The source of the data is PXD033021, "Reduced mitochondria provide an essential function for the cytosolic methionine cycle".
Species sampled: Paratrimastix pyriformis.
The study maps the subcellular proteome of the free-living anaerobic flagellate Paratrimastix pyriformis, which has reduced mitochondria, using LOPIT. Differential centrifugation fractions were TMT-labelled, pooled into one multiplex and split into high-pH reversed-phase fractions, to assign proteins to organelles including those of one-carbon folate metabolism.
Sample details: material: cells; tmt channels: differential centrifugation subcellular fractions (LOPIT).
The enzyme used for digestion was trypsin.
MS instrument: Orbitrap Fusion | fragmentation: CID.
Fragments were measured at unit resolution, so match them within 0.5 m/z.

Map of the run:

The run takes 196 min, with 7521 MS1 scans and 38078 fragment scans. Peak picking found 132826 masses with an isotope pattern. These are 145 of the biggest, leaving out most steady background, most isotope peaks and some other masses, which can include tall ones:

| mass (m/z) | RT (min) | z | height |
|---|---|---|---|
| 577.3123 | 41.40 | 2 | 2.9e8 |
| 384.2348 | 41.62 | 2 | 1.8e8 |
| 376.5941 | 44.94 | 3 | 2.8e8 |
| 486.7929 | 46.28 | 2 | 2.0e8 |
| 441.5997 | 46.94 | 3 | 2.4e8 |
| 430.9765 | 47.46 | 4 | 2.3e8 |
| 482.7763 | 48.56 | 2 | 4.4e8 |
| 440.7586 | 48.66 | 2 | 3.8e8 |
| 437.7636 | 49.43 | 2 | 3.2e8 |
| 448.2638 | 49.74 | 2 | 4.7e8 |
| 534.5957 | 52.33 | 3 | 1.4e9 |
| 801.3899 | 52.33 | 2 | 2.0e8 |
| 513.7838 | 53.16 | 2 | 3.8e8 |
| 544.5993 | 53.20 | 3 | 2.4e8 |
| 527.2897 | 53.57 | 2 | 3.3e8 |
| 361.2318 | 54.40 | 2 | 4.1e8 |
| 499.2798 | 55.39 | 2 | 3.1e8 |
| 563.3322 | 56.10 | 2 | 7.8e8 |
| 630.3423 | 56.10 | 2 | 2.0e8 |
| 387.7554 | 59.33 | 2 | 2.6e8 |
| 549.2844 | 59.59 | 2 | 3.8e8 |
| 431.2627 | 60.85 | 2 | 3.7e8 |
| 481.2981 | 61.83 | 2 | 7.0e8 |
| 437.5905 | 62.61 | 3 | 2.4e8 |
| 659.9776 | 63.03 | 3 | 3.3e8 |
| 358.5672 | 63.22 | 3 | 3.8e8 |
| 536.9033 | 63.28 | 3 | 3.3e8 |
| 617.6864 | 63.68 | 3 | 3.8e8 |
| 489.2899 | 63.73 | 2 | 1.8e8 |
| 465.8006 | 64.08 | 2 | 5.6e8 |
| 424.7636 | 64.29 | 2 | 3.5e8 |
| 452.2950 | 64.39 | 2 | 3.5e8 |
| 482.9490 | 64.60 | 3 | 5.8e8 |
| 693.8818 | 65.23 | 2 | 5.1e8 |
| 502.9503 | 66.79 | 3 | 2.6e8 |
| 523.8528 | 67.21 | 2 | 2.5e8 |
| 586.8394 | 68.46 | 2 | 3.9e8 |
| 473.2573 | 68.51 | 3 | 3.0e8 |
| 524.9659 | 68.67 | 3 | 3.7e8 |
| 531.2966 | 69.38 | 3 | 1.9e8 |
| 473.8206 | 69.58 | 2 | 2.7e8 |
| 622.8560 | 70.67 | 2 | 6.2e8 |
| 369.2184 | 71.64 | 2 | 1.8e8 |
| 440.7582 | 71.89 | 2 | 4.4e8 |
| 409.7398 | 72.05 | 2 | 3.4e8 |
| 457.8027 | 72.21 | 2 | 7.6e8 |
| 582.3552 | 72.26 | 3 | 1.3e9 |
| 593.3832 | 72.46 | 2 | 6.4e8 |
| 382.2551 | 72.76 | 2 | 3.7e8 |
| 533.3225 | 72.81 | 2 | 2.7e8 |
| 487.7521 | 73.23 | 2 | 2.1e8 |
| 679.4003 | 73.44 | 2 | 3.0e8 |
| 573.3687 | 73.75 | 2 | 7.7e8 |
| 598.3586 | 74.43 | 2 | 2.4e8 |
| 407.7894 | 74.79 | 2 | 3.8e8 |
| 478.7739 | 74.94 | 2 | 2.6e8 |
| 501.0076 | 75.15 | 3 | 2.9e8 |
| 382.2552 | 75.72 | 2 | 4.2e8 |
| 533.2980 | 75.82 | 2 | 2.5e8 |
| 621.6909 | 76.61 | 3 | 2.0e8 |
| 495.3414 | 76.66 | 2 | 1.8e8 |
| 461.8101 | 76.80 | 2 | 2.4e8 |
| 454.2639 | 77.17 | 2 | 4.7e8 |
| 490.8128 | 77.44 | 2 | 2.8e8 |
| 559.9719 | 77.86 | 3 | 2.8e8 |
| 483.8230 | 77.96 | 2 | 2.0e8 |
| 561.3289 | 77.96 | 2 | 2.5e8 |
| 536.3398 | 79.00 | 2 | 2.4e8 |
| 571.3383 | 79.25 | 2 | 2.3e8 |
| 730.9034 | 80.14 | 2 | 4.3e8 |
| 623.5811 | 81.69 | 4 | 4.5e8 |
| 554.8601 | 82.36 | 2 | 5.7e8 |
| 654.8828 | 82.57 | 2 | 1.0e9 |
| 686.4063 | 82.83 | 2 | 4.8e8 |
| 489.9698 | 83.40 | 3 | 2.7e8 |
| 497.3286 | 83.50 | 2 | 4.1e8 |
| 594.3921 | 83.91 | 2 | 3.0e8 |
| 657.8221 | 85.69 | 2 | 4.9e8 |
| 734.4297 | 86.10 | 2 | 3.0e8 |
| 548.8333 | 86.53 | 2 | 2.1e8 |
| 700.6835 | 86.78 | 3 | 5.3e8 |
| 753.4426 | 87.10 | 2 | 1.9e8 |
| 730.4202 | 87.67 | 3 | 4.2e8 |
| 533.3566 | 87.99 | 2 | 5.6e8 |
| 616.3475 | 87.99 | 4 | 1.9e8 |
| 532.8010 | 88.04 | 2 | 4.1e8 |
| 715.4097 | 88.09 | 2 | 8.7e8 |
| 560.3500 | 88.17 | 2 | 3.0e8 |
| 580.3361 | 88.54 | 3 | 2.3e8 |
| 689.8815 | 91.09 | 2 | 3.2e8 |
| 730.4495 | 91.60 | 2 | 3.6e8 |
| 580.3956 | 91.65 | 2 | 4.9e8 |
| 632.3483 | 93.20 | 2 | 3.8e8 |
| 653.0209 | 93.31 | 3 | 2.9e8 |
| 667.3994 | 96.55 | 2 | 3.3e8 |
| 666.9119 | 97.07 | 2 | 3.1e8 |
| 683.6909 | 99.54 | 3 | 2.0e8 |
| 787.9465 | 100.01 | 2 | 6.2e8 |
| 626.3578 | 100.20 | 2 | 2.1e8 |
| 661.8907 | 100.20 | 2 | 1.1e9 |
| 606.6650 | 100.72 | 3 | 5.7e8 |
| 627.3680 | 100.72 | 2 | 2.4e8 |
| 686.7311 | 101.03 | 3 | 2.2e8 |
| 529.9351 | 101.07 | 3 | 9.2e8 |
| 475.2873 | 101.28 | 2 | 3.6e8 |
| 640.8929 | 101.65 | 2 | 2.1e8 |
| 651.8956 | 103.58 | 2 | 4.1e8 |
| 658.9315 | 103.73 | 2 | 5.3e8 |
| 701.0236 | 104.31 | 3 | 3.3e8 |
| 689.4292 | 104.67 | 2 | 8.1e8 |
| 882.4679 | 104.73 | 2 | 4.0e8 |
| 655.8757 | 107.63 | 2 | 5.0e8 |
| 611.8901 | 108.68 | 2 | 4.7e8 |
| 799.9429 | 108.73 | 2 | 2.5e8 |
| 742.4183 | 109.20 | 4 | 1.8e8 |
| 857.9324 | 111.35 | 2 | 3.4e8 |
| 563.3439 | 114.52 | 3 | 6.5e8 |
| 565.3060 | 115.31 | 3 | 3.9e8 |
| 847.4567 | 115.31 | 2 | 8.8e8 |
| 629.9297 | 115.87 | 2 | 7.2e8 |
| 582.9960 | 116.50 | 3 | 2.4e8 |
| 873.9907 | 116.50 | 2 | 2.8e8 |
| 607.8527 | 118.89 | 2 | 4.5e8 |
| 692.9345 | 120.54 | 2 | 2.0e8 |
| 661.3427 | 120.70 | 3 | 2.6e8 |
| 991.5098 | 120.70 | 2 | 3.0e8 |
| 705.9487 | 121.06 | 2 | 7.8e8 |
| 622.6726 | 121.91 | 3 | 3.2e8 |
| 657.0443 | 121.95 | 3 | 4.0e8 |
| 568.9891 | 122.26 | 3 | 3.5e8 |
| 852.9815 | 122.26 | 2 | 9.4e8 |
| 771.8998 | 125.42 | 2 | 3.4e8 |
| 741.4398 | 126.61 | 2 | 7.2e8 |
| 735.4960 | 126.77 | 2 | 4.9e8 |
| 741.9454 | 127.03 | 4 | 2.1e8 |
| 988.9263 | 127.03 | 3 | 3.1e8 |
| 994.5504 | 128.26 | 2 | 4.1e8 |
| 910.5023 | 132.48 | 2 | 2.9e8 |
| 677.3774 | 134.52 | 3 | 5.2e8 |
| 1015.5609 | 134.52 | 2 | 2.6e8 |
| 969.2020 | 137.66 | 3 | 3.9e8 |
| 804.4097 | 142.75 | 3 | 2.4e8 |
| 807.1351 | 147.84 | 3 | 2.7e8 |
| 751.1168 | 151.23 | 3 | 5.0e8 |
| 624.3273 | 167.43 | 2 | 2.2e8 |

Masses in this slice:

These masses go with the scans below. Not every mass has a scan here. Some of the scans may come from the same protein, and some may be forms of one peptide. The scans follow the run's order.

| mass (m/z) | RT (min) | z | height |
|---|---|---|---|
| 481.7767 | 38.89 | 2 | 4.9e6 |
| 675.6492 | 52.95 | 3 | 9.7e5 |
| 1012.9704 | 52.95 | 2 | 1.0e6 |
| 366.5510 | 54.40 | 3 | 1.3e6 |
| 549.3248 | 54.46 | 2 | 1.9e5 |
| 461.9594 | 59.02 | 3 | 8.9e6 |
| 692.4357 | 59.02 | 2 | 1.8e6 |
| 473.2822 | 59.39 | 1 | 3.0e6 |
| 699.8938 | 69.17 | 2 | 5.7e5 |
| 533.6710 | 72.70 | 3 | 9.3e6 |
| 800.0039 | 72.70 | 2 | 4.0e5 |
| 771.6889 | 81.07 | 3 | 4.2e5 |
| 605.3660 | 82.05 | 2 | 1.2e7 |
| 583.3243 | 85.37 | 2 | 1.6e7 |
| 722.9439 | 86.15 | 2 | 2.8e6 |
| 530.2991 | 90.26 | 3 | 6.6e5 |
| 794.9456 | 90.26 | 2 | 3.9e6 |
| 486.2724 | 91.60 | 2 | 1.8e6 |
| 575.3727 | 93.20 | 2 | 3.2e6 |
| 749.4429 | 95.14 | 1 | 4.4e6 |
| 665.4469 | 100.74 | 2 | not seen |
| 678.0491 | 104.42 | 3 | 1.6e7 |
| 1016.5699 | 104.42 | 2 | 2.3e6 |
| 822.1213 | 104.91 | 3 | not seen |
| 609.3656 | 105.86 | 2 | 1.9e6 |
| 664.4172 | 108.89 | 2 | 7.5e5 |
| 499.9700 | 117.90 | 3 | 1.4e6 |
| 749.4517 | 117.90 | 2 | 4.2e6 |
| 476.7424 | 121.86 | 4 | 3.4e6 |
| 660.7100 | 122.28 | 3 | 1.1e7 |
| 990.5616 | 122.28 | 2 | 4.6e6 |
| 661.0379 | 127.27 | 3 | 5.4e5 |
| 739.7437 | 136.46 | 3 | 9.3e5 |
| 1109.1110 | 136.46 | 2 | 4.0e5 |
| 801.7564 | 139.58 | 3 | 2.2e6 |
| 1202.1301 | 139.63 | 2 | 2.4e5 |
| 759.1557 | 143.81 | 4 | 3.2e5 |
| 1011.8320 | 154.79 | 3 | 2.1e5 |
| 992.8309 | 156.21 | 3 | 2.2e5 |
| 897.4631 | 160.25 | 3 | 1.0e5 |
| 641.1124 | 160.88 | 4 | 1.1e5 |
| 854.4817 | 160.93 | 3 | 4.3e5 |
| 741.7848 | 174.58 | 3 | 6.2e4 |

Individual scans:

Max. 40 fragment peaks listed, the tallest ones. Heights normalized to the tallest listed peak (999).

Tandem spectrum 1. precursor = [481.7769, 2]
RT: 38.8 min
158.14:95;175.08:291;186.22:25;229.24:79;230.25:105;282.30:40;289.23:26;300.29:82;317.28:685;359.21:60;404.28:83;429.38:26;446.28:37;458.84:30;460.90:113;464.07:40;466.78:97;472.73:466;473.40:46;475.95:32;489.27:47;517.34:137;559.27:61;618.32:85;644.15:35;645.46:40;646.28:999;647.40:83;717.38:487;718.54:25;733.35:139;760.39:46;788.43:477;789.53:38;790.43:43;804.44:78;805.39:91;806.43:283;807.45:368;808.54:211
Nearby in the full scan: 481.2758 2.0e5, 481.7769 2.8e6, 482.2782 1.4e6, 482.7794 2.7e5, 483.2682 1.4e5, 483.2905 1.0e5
Interpreted peaks: y(1)-NH3 158.14, y(1) 175.08, a(1) 289.23, y(3) or b(1) 317.28, b(2) 404.28, y(4) 446.28, precursor-H2O++ 472.73, a(3) 489.27, b(3) 517.34, y(5) 559.27, a(4) 618.32, y(6) 646.28, y(6) isotope 647.40, b(5) 717.38, b(5) isotope 718.54, a(6) 760.39, b(6) 788.43, b(6) isotope 789.53
Match: [TMT6plex]-SSIEAAR - confident

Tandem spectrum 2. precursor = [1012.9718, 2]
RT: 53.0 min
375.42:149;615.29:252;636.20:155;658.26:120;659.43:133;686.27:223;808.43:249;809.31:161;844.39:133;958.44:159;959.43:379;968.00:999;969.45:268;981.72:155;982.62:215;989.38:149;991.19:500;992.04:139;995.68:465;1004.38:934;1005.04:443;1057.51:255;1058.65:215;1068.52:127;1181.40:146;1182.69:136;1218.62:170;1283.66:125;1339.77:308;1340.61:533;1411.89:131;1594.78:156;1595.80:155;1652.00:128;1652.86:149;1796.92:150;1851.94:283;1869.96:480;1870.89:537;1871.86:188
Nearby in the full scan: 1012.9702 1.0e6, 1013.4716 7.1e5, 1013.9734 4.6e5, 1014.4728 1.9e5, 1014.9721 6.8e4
Interpreted peaks: y(3) 375.42, b(5) 615.29, y(5) 636.20, a(6) 658.26, b(6) 686.27, y(7) 808.43, y(7) isotope 809.31, b(8) 844.39, b(9) 958.44, precursor-H2O++ 1004.38, b(10) 1057.51, b(10) isotope 1058.65, y(10) 1181.40, y(12) 1339.77, y(15) 1594.78, y(15) isotope 1595.80
Match: [TMT6plex]-GSGPSAGTNVC[Carbamidomethyl]TATC[Carbamidomethyl]AER - confident

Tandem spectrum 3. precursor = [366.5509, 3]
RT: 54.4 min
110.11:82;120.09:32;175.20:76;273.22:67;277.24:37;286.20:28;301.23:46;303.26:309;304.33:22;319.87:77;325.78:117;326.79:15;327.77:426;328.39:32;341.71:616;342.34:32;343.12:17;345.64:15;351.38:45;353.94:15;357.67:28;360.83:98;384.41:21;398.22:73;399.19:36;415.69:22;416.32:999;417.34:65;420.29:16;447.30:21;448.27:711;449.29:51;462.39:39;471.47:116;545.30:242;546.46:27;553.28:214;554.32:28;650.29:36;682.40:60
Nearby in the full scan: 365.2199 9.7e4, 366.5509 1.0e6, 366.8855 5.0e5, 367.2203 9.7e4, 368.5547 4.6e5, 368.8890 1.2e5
Interpreted peaks: immonium H 110.11, immonium F 120.09, y(1) 175.20, y(4)++ 277.24, y(2)-NH3 286.20, b(1) 301.23, y(2) 303.26, y(5)++ 325.78, b(4)++ 341.71, precursor-H2O+++ 360.83, y(3) 416.32, y(3) isotope 417.34, a(2) 420.29, b(2) 448.27, b(2) isotope 449.29, b(6)++ 462.39, b(3) 545.30, b(3) isotope 546.46, y(4) 553.28, y(4) isotope 554.32, y(5) 650.29, b(4) 682.40
Match: [TMT6plex]-AFPHIQR - confident

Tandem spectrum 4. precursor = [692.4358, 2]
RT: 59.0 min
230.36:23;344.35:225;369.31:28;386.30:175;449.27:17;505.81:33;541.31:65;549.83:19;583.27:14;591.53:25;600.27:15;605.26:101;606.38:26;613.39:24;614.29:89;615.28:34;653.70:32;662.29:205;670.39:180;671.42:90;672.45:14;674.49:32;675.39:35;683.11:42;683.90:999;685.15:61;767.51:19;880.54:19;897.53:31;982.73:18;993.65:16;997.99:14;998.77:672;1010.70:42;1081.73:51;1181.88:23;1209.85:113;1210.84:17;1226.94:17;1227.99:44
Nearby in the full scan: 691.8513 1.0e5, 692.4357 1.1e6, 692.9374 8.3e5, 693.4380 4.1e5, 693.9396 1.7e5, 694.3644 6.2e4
Interpreted peaks: b(1) 386.30, b(9)++ 605.26, precursor-H2O++ 683.90, b(5)-NH3 767.51, b(6) 897.53, y(9) 998.77, b(7) 1010.70, b(8) 1081.73, a(9) 1181.88, b(9) 1209.85, b(9) isotope 1210.84
Match: [TMT6plex]-RPTTVLLAQR - confident

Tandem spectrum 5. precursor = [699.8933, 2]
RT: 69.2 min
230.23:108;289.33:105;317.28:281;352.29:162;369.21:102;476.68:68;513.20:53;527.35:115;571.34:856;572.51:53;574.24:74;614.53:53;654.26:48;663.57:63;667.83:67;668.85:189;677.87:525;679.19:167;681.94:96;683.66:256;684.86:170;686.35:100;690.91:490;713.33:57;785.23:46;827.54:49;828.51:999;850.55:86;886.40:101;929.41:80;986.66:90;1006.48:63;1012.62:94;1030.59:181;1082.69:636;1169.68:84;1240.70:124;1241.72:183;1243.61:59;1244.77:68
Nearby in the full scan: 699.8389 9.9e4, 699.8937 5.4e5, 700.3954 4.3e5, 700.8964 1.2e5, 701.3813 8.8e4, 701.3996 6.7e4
Interpreted peaks: a(1) 289.33, b(1) 317.28, y(3)-NH3 352.29, y(3) 369.21, b(3) 513.20, y(5) 571.34, y(5) isotope 572.51, b(4) 614.53, y(6) 686.35, precursor-H2O++ 690.91, b(5) 713.33, b(6) 828.51, y(8) 886.40, b(7) 929.41, b(8)-H2O 1012.62, b(8) 1030.59, y(10) 1082.69
Match: [TMT6plex]-SPVTVDTTPPR - confident

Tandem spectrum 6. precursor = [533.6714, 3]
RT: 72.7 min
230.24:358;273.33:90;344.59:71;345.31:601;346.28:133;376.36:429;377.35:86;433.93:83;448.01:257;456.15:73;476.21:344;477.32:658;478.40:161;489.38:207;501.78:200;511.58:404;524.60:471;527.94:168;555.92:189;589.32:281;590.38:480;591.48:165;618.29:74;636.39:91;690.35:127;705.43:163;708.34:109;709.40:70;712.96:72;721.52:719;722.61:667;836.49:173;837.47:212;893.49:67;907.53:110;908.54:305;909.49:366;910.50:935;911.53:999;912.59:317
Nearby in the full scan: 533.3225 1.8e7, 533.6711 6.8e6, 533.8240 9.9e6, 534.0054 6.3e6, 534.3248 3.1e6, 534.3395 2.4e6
Interpreted peaks: y(1) 376.36, y(1) isotope 377.35, b(6)++ 448.01, y(2) 489.38, precursor-H2O+++ 527.94, b(8)++ 555.92, y(3) 618.29, b(4)-NH3 636.39, y(4) 705.43
Match: [TMT6plex]-RPGLLQSEIK[TMT6plex] - fairly confident

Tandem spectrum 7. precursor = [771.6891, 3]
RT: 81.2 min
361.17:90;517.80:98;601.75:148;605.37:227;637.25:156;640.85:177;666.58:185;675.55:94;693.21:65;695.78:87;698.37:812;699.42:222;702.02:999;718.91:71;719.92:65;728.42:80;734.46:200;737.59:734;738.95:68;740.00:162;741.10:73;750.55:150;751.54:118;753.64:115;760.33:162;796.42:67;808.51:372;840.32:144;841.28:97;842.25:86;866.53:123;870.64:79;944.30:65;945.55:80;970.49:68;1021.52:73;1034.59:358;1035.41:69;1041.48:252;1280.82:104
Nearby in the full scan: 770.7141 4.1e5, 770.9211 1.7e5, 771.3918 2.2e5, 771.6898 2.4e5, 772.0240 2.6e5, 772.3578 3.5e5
Interpreted peaks: b(1) 361.17, b(9)++ 601.75, b(10)++ 666.58, y(6) 698.37, y(6) isotope 699.42, b(11)++ 702.02, b(12)++ 737.59, b(14)++ 808.51, y(8) 840.32, y(8) isotope 841.28, b(7) 944.30, b(18)++ 1021.52
Match: [TMT6plex]-MPDDGAQEEEAAAAPEEAPR - fairly confident

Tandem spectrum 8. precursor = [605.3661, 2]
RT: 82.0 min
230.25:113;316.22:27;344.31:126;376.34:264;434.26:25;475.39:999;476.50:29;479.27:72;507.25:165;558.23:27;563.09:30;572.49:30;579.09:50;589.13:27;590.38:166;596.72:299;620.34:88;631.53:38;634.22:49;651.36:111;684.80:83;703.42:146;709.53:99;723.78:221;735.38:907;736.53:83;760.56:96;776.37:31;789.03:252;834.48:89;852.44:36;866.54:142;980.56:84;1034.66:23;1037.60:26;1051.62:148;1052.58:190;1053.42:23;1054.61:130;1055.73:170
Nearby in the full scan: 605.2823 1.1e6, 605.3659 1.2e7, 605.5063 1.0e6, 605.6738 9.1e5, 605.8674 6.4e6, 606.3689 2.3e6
Interpreted peaks: y(1) 376.34, b(2) 434.26, y(2) 475.39, y(2) isotope 476.50, b(3) 563.09, precursor-H2O++ 596.72, b(4) 634.22, b(5) 735.38, b(5) isotope 736.53, y(5) 776.37, b(6) 834.48
Match: [TMT6plex]-FGEATVK[TMT6plex] - fairly confident

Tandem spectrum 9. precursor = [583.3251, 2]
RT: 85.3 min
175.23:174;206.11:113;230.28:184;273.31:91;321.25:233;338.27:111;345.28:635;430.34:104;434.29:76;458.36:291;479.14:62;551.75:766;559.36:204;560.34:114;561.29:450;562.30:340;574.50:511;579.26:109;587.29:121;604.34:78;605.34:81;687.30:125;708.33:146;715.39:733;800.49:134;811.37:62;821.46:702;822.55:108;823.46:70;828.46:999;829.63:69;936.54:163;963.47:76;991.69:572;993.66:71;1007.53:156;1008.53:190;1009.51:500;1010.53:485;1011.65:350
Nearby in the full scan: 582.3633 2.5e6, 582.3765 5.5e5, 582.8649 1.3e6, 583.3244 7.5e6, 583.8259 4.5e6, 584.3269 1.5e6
Interpreted peaks: y(1) 175.23, y(2)-NH3 321.25, y(2) 338.27, b(1) 345.28, a(2) 430.34, y(3)-NH3 434.29, b(2) 458.36, a(3) 559.36, precursor-H2O++ 574.50, y(4) 579.26, b(3) 587.29, y(5) 708.33, b(4) 715.39, a(5) 800.49, b(5)-NH3 811.37, y(6) 821.46, y(6) isotope 822.55, b(5) 828.46, b(5) isotope 829.63, a(6) 963.47
Match: [TMT6plex]-DLEQLYR - confident

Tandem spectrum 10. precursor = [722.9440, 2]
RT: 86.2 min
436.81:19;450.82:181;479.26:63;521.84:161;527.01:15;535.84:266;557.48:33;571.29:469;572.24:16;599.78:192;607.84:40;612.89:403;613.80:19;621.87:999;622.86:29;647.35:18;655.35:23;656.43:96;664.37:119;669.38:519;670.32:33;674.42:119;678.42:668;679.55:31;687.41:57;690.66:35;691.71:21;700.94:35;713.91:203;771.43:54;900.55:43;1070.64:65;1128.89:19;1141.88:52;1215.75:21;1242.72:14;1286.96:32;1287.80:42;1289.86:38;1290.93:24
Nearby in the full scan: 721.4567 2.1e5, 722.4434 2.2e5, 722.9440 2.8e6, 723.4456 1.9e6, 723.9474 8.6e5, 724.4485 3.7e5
Interpreted peaks: b(5)++ 479.26, b(6)++ 535.84, b(7)++ 571.29, b(8)-H2O++ 612.89, b(8)++ 621.87, b(2)-H2O 656.43, b(9)-H2O++ 669.38, b(2) or y(7) 674.42, b(9)++ 678.42, precursor-H2O++ 713.91, b(4) 900.55, b(6) 1070.64, b(7) 1141.88, b(8) 1242.72
Match: [TMT6plex]-SK[TMT6plex]PEGIATLA - confident

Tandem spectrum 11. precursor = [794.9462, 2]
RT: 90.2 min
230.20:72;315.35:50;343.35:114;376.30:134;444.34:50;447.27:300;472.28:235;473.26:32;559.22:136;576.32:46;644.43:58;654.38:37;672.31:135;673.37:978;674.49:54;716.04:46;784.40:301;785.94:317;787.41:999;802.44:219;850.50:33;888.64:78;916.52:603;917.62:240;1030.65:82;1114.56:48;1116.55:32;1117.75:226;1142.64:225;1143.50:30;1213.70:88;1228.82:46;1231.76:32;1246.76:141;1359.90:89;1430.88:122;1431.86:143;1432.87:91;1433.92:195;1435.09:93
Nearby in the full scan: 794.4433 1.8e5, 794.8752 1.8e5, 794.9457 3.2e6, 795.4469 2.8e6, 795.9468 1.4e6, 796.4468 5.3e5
Interpreted peaks: a(1) 315.35, b(1) 343.35, y(1) 376.30, a(2) 444.34, y(2) 447.27, b(2) 472.28, b(2) isotope 473.26, y(3) 576.32, a(4) 644.43, b(4)-H2O 654.38, b(4) 672.31, y(4) 673.37, y(4) isotope 674.49, precursor-H2O++ 785.94, b(5) 787.41, y(5) 802.44, a(6) 888.64, b(6) 916.52, y(7) 1030.65, a(8) 1114.56, y(8) 1117.75, b(8) 1142.64, b(8) isotope 1143.50, b(9) 1213.70, y(9)-H2O 1228.82, y(9) 1246.76
Match: [TMT6plex]-LESLDEPEAK[TMT6plex] - confident

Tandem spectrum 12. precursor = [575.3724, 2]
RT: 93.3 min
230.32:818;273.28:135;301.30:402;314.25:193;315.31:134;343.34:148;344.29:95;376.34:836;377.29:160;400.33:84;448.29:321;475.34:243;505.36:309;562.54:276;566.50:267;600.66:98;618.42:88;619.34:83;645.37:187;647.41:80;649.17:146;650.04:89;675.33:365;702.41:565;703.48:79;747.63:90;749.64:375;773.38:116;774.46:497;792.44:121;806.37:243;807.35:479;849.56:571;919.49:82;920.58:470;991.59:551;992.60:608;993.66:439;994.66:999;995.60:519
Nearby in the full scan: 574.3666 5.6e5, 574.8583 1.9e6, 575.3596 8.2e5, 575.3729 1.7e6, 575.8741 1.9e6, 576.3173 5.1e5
Interpreted peaks: a(1) 273.28, b(1) 301.30, y(1) 376.34, y(1) isotope 377.29, b(2) 448.29, y(2) 475.34, b(3) 505.36, b(4) 562.54, precursor-H2O++ 566.50, y(4) 645.37, a(5) 647.41, b(5) 675.33, y(5) 702.41, y(5) isotope 703.48, b(6) 774.46, y(6) 849.56
Match: [TMT6plex]-AFGGLVK[TMT6plex] - fairly confident

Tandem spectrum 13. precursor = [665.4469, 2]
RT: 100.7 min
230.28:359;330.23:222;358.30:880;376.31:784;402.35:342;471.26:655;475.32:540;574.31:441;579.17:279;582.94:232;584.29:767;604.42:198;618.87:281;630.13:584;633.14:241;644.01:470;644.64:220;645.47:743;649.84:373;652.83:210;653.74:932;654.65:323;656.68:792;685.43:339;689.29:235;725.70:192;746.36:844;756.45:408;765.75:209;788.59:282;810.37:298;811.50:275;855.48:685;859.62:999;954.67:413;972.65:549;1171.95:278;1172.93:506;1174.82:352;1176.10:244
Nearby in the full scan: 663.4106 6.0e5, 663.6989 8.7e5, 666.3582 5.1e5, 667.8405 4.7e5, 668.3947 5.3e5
Interpreted peaks: a(1) 330.23, b(1) 358.30, y(1) 376.31, b(2) 471.26, y(2) 475.32, y(3) 574.31, b(3) 584.29, y(4) 645.47, precursor-H2O++ 656.68, b(4) 685.43, y(5) 746.36, b(5) 756.45, b(6) 855.48, y(6) 859.62, b(7) 954.67, y(7) 972.65
Match: [TMT6plex]-QILTAVVK[TMT6plex] - confident

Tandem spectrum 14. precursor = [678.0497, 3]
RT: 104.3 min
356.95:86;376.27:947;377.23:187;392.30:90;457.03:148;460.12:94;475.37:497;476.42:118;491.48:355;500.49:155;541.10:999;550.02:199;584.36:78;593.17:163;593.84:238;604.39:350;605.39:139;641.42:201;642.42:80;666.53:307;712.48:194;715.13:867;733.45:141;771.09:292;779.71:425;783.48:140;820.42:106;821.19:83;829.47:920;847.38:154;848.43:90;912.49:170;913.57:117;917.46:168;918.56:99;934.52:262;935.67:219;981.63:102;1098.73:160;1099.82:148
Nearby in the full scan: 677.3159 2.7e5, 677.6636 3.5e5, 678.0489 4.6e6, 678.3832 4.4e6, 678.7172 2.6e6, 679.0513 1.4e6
Interpreted peaks: y(1) 376.27, y(1) isotope 377.23, b(7)++ 457.03, y(2) 475.37, y(2) isotope 476.42, b(8)-H2O++ 491.48, b(8)++ 500.49, b(9)-H2O++ 541.10, b(9)++ 550.02, b(10)-H2O++ 584.36, y(3) 604.39, y(3) isotope 605.39, b(4) 641.42, b(4) isotope 642.42, b(5) 712.48, b(12)++ 715.13, y(4) 733.45, b(13)++ 779.71, b(6) 783.48, y(5) 847.38, y(5) isotope 848.43, b(7) 912.49, b(7) isotope 913.57, y(6)-NH3 917.46, y(6)-NH3 isotope 918.56, y(6) 934.52, b(9) 1098.73
Match: [TMT6plex]-NALLAAESVSNEEVK[TMT6plex] - confident

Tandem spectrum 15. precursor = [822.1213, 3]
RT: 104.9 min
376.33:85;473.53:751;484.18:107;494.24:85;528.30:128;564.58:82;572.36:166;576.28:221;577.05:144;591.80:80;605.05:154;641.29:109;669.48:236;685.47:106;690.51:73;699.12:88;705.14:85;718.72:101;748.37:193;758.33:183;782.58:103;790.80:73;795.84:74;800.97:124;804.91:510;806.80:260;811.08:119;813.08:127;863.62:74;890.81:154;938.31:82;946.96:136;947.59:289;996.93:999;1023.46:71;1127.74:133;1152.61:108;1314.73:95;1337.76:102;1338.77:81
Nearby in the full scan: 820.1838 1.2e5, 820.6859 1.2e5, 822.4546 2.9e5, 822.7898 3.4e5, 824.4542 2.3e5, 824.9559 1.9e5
Interpreted peaks: y(1) 376.33, y(2) 473.53, b(7)++ 484.18, y(8)++ 564.58, y(3) 572.36, b(9)++ 605.05, b(10)++ 669.48, y(4) 685.47, b(12)++ 782.58, b(14)++ 890.81, b(15)++ 946.96, b(16)++ 996.93, y(8) 1127.74, b(10) 1337.76, b(10) isotope 1338.77
Match: [TMT6plex]-FQGHPAVLEEPESELVPK[TMT6plex] - confident

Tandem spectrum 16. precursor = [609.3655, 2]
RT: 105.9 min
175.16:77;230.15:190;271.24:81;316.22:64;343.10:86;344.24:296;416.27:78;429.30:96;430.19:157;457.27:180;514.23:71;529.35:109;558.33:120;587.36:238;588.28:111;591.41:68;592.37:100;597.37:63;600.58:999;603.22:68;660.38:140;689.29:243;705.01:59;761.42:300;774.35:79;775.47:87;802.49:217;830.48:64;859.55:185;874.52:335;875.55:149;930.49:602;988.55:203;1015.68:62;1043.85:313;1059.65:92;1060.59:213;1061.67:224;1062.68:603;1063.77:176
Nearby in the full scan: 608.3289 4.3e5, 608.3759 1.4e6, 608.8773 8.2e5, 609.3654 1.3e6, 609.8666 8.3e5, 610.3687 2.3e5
Interpreted peaks: y(1) 175.16, y(2)-NH3 271.24, a(1) 316.22, b(1) 344.24, y(4) 416.27, a(2) 429.30, b(2) 457.27, y(5) 529.35, b(3) 558.33, precursor-H2O++ 600.58, y(6) 660.38, b(4) 689.29, y(7) 761.42, b(5) 802.49, b(6) 859.55, y(8) 874.52, y(8) isotope 875.55, b(7) 930.49, a(8) 1015.68
Match: [TMT6plex]-NLTMLGALR - confident

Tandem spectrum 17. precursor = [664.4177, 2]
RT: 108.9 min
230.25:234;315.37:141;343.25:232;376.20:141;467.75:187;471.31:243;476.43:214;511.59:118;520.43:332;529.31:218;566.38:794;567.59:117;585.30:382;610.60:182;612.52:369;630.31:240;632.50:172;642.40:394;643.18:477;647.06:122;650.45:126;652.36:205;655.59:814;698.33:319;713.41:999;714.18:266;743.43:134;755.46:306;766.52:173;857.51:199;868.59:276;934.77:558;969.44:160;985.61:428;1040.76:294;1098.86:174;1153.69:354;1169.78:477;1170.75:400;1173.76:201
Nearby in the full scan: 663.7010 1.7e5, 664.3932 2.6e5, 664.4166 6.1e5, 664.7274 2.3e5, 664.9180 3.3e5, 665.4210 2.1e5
Interpreted peaks: a(1) 315.37, b(1) 343.25, b(2) 471.31, b(3) 585.30, y(6) 630.31, precursor-H2O++ 655.59, b(4) 698.33, y(7) 743.43, b(5) 755.46, y(8) 857.51, b(6) 868.59, b(7) 969.44, y(9) 985.61, b(8) 1040.76, b(9) 1153.69
Match: [TMT6plex]-LQNIGLTALR - confident

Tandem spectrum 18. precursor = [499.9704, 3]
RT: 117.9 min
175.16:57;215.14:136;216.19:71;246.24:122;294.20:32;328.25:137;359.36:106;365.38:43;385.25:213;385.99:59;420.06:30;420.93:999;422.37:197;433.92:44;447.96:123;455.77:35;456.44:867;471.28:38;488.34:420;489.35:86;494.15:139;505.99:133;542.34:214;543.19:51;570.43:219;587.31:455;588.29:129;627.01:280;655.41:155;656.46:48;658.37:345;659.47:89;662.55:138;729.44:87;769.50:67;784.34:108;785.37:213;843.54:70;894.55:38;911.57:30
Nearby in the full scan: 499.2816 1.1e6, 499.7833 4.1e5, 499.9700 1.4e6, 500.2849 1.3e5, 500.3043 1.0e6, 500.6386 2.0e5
Interpreted peaks: y(1) 175.16, y(2) 246.24, y(5)++ 294.20, b(5)++ 328.25, y(3) 359.36, y(7)++ 365.38, b(6)++ 385.25, b(7)++ 420.93, y(8)++ 422.37, b(8)++ 456.44, y(4) 488.34, y(4) isotope 489.35, precursor-H2O+++ 494.15, b(9)++ 505.99, b(4) 542.34, b(4) isotope 543.19, b(10)++ 570.43, y(5) 587.31, y(5) isotope 588.29, b(11)++ 627.01, b(5) 655.41, b(5) isotope 656.46, y(6) 658.37, y(6) isotope 659.47, b(12)++ 662.55, y(7) 729.44, b(6) 769.50, y(8) 843.54, b(8)-NH3 894.55, b(8) 911.57
Match: [TMT6plex]-GIAAINAAVELAR - confident

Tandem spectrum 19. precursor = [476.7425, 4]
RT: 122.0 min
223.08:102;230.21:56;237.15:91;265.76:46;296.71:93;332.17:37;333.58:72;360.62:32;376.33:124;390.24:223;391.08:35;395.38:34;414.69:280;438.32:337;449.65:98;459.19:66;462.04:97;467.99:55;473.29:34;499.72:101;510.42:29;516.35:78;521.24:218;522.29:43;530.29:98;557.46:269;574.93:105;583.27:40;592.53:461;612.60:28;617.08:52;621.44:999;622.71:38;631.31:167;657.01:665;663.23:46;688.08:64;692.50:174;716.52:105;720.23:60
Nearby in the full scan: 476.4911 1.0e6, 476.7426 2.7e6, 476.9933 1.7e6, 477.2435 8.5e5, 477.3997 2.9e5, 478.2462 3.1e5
Interpreted peaks: none made
Match: unassigned

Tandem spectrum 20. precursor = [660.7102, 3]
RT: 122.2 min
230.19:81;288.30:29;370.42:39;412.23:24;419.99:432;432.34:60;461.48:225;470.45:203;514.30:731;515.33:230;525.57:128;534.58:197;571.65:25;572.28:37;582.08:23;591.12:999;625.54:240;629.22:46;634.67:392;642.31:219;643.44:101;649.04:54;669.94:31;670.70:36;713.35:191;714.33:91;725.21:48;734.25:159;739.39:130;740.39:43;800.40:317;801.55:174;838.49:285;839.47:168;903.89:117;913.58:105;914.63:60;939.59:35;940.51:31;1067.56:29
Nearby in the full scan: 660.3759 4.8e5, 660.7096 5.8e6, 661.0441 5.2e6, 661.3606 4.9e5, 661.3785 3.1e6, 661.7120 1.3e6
Interpreted peaks: y(2) 288.30, b(6)++ 419.99, b(2) 432.34, b(7)++ 470.45, y(4) 514.30, y(4) isotope 515.33, b(8)-H2O++ 525.57, b(8)++ 534.58, y(10)++ 572.28, b(9)++ 591.12, b(10)-H2O++ 625.54, b(10)++ 634.67, y(5) 642.31, y(5) isotope 643.44, b(11)++ 669.94, y(6) 713.35, y(6) isotope 714.33, b(12)++ 734.25, b(5) 739.39, b(5) isotope 740.39, y(7) 800.40, y(7) isotope 801.55, b(6) 838.49, b(6) isotope 839.47, b(15)++ 903.89, y(8) 913.58, y(8) isotope 914.63, b(7) 939.59, b(8) 1067.56
Match: [TMT6plex]-MAPPLVTQLSAQPEIR - confident

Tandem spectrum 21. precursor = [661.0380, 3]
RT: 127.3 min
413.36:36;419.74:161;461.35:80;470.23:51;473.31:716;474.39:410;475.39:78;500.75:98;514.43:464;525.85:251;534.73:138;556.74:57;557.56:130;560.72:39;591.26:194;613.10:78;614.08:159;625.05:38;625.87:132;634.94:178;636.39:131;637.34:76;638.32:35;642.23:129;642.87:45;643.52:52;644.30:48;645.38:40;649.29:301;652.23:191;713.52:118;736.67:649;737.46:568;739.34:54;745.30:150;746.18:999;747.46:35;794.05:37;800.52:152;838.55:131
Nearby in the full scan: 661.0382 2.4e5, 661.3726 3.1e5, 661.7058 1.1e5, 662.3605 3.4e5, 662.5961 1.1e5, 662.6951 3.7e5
Compared with scan 20, this peptide measures about 0.98 Da heavier. The peaks in common include scan 20's b(6), b(8)++, b(9)++, b(10)++, y(4), y(5), y(6) and y(7).
Interpreted peaks: y(4) 514.43, b(8)-H2O++ 525.85, b(8)++ 534.73, b(9)++ 591.26, b(10)-H2O++ 625.87, b(10)++ 634.94, y(5) 642.23, y(6) 713.52, y(7) 800.52, b(6) 838.55
Match: [TMT6plex]-MAPPLVTQ[Deamidated]LSAQPEIR - fairly confident

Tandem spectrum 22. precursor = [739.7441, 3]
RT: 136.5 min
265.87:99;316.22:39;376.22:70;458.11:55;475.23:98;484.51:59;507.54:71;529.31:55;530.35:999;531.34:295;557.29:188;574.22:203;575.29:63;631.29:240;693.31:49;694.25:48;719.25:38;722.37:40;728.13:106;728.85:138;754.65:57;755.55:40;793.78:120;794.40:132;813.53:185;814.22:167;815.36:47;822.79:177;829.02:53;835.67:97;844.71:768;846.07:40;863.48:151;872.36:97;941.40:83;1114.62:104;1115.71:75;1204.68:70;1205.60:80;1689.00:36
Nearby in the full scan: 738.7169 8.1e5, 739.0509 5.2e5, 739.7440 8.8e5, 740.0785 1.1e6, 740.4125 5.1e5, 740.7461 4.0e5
Interpreted peaks: y(3)++ 265.87, y(4)++ 316.22, b(5)-NH3 458.11, b(5) 475.23, y(8)++ 507.54, y(3) 530.35, y(3) isotope 531.34, b(6)-NH3 557.29, b(6) 574.22, b(6) isotope 575.29, y(4) 631.29, b(15)-H2O++ or b(15)-NH3++ 728.85, b(16)++ 794.40, y(14)-H2O++ 813.53, y(14)++ 822.79, b(17)-H2O++ 835.67, b(17)++ 844.71, y(15)-NH3++ or y(15)-H2O++ 863.48, y(15)++ 872.36, y(17)-H2O++ or y(17)-NH3++ 941.40, b(12) 1204.68
Match: NGFGVVPSTMTLPTALTPGK[TMT6plex] - fairly confident

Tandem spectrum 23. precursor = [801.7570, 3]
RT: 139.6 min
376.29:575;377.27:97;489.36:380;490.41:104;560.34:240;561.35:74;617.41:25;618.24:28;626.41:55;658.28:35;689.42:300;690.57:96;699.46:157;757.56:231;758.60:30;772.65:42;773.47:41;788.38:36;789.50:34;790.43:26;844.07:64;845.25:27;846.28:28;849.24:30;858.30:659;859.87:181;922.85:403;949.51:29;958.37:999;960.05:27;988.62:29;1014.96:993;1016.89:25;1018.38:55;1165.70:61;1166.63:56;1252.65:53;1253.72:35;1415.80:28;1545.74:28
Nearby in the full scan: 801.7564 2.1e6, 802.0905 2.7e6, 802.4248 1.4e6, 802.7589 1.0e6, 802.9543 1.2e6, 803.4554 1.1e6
Interpreted peaks: y(1) 376.29, y(1) isotope 377.27, y(2) 489.36, y(2) isotope 490.41, y(3) 560.34, y(3) isotope 561.35, b(4) 658.28, y(4) 689.42, y(4) isotope 690.57, b(10)-H2O++ 699.46, b(5) 757.56, b(5) isotope 758.60, b(13)++ or b(6) 858.30, y(6) 859.87, b(14)++ 922.85, b(15)++ 958.37, y(7) 988.62, b(16)++ 1014.96, b(7) 1018.38, b(8) 1165.70, b(8) isotope 1166.63, b(9) 1252.65, b(9) isotope 1253.72, b(10) 1415.80, y(11) 1545.74
Match: [TMT6plex]-ADIEVTC[Carbamidomethyl]FSYEGIEAIK[TMT6plex] - confident

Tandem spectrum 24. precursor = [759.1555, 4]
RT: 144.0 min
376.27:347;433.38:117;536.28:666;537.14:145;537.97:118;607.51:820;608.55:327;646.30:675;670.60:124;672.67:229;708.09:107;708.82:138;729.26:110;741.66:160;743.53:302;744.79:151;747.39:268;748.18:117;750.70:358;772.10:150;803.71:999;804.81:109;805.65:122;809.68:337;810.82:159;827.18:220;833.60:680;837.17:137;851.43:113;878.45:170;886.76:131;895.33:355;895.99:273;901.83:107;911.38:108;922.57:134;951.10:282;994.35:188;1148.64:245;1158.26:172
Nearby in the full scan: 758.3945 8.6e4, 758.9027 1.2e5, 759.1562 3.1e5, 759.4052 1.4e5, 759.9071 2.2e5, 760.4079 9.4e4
Interpreted peaks: y(1) 376.27, y(2) 536.28, y(2) isotope 537.14, y(3) 607.51, y(3) isotope 608.55, b(10)++ 708.09, b(11)++ 743.53, y(6) 878.45, b(13)++ 895.33, b(15)++ 994.35
Match: [TMT6plex]-VFESEFFVEAAFRPTPAGTLAC[Carbamidomethyl]K[TMT6plex] via the M+1 peak - fairly confident

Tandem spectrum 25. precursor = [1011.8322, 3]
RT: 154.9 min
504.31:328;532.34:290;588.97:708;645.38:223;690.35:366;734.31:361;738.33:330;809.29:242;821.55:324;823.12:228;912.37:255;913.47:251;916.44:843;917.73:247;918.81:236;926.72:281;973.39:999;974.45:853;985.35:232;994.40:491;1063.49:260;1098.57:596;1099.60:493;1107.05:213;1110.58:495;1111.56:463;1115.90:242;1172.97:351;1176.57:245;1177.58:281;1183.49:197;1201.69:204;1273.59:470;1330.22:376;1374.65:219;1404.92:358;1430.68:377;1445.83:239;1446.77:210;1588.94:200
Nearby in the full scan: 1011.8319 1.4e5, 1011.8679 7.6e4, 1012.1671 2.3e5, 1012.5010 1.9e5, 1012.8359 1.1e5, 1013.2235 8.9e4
Interpreted peaks: y(4) 504.31, b(7)++ 532.34, b(9)++ 645.38, y(6) 690.35, b(13)-H2O++ 821.55, b(6) 916.44, y(9) 973.39, b(7) 1063.49, y(10) 1110.58, b(19)++ or y(21)++ 1172.97, b(8) 1176.57, y(22)++ 1201.69, y(11) 1273.59, b(22)++ 1330.22, y(12) 1374.65, b(10) 1404.92, b(24)++ 1430.68, y(13) 1445.83, y(13) isotope 1446.77, b(12) 1588.94
Match: [TMT6plex]-SEWGQVFILDALATYHPADADEAER - confident

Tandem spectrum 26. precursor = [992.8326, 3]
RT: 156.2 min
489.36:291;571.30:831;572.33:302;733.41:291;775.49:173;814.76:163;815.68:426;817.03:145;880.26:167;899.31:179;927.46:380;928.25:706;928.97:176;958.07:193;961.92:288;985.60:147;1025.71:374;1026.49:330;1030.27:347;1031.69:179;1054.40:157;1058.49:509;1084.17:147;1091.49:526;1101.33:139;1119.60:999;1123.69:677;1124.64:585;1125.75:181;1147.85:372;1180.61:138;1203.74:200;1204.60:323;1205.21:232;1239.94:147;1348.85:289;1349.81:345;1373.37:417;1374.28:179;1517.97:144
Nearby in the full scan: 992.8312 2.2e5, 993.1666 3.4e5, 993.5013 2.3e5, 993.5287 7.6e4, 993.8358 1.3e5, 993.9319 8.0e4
Interpreted peaks: y(5) 571.30, y(5) isotope 572.33, y(7) 775.49, y(15)++ 814.76, y(17)++ 899.31, b(6) or y(18)++ 927.46, y(9) 985.60, y(20)++ 1025.71, b(8) 1123.69, b(8) isotope 1124.64, b(9) 1180.61, b(21)++ 1203.74, b(11) 1348.85
Match: [TMT6plex]-VPAEWDPVGPAPAAEC[Carbamidomethyl]DPLGFPADLR - fairly confident

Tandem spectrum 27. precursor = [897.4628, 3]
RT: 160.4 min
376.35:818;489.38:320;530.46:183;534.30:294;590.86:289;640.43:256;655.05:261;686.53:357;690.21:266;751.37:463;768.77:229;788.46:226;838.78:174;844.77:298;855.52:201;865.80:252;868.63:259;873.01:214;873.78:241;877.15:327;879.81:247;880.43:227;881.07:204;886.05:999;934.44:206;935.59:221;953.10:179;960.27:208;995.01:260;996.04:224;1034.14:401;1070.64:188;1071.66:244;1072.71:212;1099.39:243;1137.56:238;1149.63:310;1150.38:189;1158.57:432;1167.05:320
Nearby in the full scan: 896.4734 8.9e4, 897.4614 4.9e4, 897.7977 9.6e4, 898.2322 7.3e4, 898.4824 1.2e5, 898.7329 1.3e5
Interpreted peaks: y(1) 376.35, y(2) 489.38, b(9)++ 640.43, b(10)++ 690.21, y(4) 751.37, b(5) 855.52, b(6)-H2O 934.44, y(15)-H2O++ 953.10
Match: [TMT6plex]-M[Oxidation]YDISPDLVVDEGFIDM[Oxidation]LK[TMT6plex] - fairly confident

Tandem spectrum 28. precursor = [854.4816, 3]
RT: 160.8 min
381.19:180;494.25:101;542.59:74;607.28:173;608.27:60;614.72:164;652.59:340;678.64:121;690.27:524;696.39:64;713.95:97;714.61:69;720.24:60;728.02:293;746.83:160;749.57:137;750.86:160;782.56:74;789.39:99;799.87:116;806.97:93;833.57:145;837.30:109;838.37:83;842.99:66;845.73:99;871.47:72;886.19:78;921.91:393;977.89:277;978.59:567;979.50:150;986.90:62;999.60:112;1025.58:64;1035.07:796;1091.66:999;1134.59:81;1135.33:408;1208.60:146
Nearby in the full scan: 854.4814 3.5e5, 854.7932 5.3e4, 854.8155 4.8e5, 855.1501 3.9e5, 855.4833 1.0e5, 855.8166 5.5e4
Interpreted peaks: y(3) 381.19, y(4) 494.25, y(5) 607.28, y(5) isotope 608.27, b(9)++ 678.64, b(10)++ 713.95, y(6) 720.24, b(11)++ 749.57, b(12)++ 806.97, b(14)++ 886.19, b(15)++ 921.91, b(16)++ 977.89, b(17)-H2O++ 1025.58, b(17)++ 1035.07, b(19)++ 1134.59, b(20)++ 1208.60
Match: [TMT6plex]-SK[TMT6plex]PEGIATLAADSAAILLSM[Oxidation]Q - confident

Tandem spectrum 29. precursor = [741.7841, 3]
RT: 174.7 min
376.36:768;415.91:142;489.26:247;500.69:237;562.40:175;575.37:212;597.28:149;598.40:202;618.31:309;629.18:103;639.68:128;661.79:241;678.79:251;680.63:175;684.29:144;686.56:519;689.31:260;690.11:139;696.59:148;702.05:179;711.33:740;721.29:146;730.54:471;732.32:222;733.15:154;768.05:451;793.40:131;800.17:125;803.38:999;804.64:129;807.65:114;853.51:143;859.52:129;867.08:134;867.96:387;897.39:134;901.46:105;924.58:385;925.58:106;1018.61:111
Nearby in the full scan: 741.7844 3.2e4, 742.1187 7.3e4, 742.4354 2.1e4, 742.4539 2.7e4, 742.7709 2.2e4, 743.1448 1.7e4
Interpreted peaks: y(1) 376.36, y(2) 489.26, b(8)++ 562.40, y(3) 618.31, b(10)++ 661.79, b(4) 684.29, y(4) 689.31, b(11)++ 711.33, b(12)++ 768.05, b(13)++ 803.38, b(14)++ 867.96, y(6) 901.46, b(15)++ 924.58
Match: [TMT6plex]-LLVEDPNIAQVLAELK[TMT6plex] - fairly confident

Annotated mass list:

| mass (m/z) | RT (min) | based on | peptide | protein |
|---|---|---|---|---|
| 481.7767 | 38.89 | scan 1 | [TMT6plex]-SSIEAAR | Eukaryotic translation initiation factor 2 subunit alpha (A0ABQ8UTP2) |
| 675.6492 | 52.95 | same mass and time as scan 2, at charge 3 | [TMT6plex]-GSGPSAGTNVC[Carbamidomethyl]TATC[Carbamidomethyl]AER | Telomere length regulation protein conserved domain-containing protein (A0ABQ8UE57) |
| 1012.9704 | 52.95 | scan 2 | [TMT6plex]-GSGPSAGTNVC[Carbamidomethyl]TATC[Carbamidomethyl]AER | Telomere length regulation protein conserved domain-containing protein (A0ABQ8UE57) |
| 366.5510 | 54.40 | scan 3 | [TMT6plex]-AFPHIQR | Telomere length regulation protein conserved domain-containing protein (A0ABQ8UE57) |
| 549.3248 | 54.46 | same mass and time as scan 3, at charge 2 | [TMT6plex]-AFPHIQR | Telomere length regulation protein conserved domain-containing protein (A0ABQ8UE57) |
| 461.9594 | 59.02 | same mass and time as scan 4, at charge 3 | [TMT6plex]-RPTTVLLAQR | Adaptor protein complex 1/2 (AP-1/2) (A0ABQ8UQC8) |
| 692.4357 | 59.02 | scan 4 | [TMT6plex]-RPTTVLLAQR | Adaptor protein complex 1/2 (AP-1/2) (A0ABQ8UQC8) |
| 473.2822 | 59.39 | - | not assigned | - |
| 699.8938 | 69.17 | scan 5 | [TMT6plex]-SPVTVDTTPPR | DNA double-strand break repair Rad50 ATPase (A0ABQ8UIM0) |
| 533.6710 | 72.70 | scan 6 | [TMT6plex]-RPGLLQSEIK[TMT6plex] | Adaptor protein complex 1/2 (AP-1/2) (A0ABQ8UQC8) |
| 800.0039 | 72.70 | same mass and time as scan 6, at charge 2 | [TMT6plex]-RPGLLQSEIK[TMT6plex] | Adaptor protein complex 1/2 (AP-1/2) (A0ABQ8UQC8) |
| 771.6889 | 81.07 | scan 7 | [TMT6plex]-MPDDGAQEEEAAAAPEEAPR | Telomere length regulation protein conserved domain-containing protein (A0ABQ8UE57) |
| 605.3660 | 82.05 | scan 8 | [TMT6plex]-FGEATVK[TMT6plex] | DNA double-strand break repair Rad50 ATPase (A0ABQ8UIM0) |
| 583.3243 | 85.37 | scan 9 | [TMT6plex]-DLEQLYR | Eukaryotic translation initiation factor 2 subunit alpha (A0ABQ8UTP2) |
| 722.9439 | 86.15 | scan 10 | [TMT6plex]-SK[TMT6plex]PEGIATLA | Adaptor protein complex 1/2 (AP-1/2) (A0ABQ8UQC8) |
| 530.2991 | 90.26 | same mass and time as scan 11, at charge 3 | [TMT6plex]-LESLDEPEAK[TMT6plex] | Adaptor protein complex 1/2 (AP-1/2) (A0ABQ8UQC8) |
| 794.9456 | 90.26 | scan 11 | [TMT6plex]-LESLDEPEAK[TMT6plex] | Adaptor protein complex 1/2 (AP-1/2) (A0ABQ8UQC8) |
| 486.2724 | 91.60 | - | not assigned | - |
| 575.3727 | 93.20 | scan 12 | [TMT6plex]-AFGGLVK[TMT6plex] | Telomere length regulation protein conserved domain-containing protein (A0ABQ8UE57) |
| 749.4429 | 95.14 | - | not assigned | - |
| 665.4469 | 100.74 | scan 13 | [TMT6plex]-QILTAVVK[TMT6plex] | Adaptor protein complex 1/2 (AP-1/2) (A0ABQ8UQC8) |
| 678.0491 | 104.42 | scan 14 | [TMT6plex]-NALLAAESVSNEEVK[TMT6plex] | Eukaryotic translation initiation factor 2 subunit alpha (A0ABQ8UTP2) |
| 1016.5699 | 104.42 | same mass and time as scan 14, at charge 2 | [TMT6plex]-NALLAAESVSNEEVK[TMT6plex] | Eukaryotic translation initiation factor 2 subunit alpha (A0ABQ8UTP2) |
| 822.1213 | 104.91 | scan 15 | [TMT6plex]-FQGHPAVLEEPESELVPK[TMT6plex] | DNA double-strand break repair Rad50 ATPase (A0ABQ8UIM0) |
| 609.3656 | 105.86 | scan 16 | [TMT6plex]-NLTMLGALR | Telomere length regulation protein conserved domain-containing protein (A0ABQ8UE57) |
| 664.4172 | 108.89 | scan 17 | [TMT6plex]-LQNIGLTALR | DNA double-strand break repair Rad50 ATPase (A0ABQ8UIM0) |
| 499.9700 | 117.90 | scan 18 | [TMT6plex]-GIAAINAAVELAR | Eukaryotic translation initiation factor 2 subunit alpha (A0ABQ8UTP2) |
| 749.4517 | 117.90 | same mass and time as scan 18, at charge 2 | [TMT6plex]-GIAAINAAVELAR | Eukaryotic translation initiation factor 2 subunit alpha (A0ABQ8UTP2) |
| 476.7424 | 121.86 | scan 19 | not assigned | - |
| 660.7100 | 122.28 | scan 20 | [TMT6plex]-MAPPLVTQLSAQPEIR | Adaptor protein complex 1/2 (AP-1/2) (A0ABQ8UQC8) |
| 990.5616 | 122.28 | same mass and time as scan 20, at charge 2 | [TMT6plex]-MAPPLVTQLSAQPEIR | Adaptor protein complex 1/2 (AP-1/2) (A0ABQ8UQC8) |
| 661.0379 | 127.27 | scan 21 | [TMT6plex]-MAPPLVTQ[Deamidated]LSAQPEIR | Adaptor protein complex 1/2 (AP-1/2) (A0ABQ8UQC8) |
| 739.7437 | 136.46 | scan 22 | NGFGVVPSTMTLPTALTPGK[TMT6plex] | Adaptor protein complex 1/2 (AP-1/2) (A0ABQ8UQC8) |
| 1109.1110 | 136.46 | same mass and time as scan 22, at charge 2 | NGFGVVPSTMTLPTALTPGK[TMT6plex] | Adaptor protein complex 1/2 (AP-1/2) (A0ABQ8UQC8) |
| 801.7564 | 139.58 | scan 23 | [TMT6plex]-ADIEVTC[Carbamidomethyl]FSYEGIEAIK[TMT6plex] | Eukaryotic translation initiation factor 2 subunit alpha (A0ABQ8UTP2) |
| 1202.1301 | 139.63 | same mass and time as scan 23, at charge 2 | [TMT6plex]-ADIEVTC[Carbamidomethyl]FSYEGIEAIK[TMT6plex] | Eukaryotic translation initiation factor 2 subunit alpha (A0ABQ8UTP2) |
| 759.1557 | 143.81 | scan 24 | [TMT6plex]-VFESEFFVEAAFRPTPAGTLAC[Carbamidomethyl]K[TMT6plex] via the M+1 peak | Adaptor protein complex 1/2 (AP-1/2) (A0ABQ8UQC8) |
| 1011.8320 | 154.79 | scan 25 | [TMT6plex]-SEWGQVFILDALATYHPADADEAER | Adaptor protein complex 1/2 (AP-1/2) (A0ABQ8UQC8) |
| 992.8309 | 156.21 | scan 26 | [TMT6plex]-VPAEWDPVGPAPAAEC[Carbamidomethyl]DPLGFPADLR | Telomere length regulation protein conserved domain-containing protein (A0ABQ8UE57) |
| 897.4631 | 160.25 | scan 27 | [TMT6plex]-M[Oxidation]YDISPDLVVDEGFIDM[Oxidation]LK[TMT6plex] | Adaptor protein complex 1/2 (AP-1/2) (A0ABQ8UQC8) |
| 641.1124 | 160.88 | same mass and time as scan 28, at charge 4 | [TMT6plex]-SK[TMT6plex]PEGIATLAADSAAILLSM[Oxidation]Q | Adaptor protein complex 1/2 (AP-1/2) (A0ABQ8UQC8) |
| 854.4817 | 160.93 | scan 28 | [TMT6plex]-SK[TMT6plex]PEGIATLAADSAAILLSM[Oxidation]Q | Adaptor protein complex 1/2 (AP-1/2) (A0ABQ8UQC8) |
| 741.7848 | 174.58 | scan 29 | [TMT6plex]-LLVEDPNIAQVLAELK[TMT6plex] | Adaptor protein complex 1/2 (AP-1/2) (A0ABQ8UQC8) |

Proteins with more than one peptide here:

- Scans 1, 9, 14, 18 and 23: 5 peptides of Eukaryotic translation initiation factor 2 subunit alpha (PAPYR_1925, A0ABQ8UTP2). These scans cover residues 123-129, 187-218 and 241-260 of its 348 residues.
- Scans 2, 3, 7, 12, 16 and 26: 6 peptides of Telomere length regulation protein conserved domain-containing protein (PAPYR_6930, A0ABQ8UE57). These scans cover residues 85-91, 401-426, 1291-1308, 1520-1539, 1542-1550 and 1962-1968 of its 2213 residues.
- Scans 4, 6, 10, 11, 13, 20, 21, 22, 24, 25, 27, 28 and 29: 12 peptides of Adaptor protein complex 1/2 (AP-1/2) (PAPYR_2423, A0ABQ8UQC8). These scans cover residues 149-167, 216-240, 284-299, 313-322, 344-359, 437-446, 485-492, 696-705, 748-767, 888-910 and 915-935 of its 935 residues.
- Scans 5, 8, 15 and 17: 4 peptides of DNA double-strand break repair Rad50 ATPase (PAPYR_7345, A0ABQ8UIM0). These scans cover residues 128-134, 4291-4300, 6900-6910 and 6937-6954 of its 7794 residues.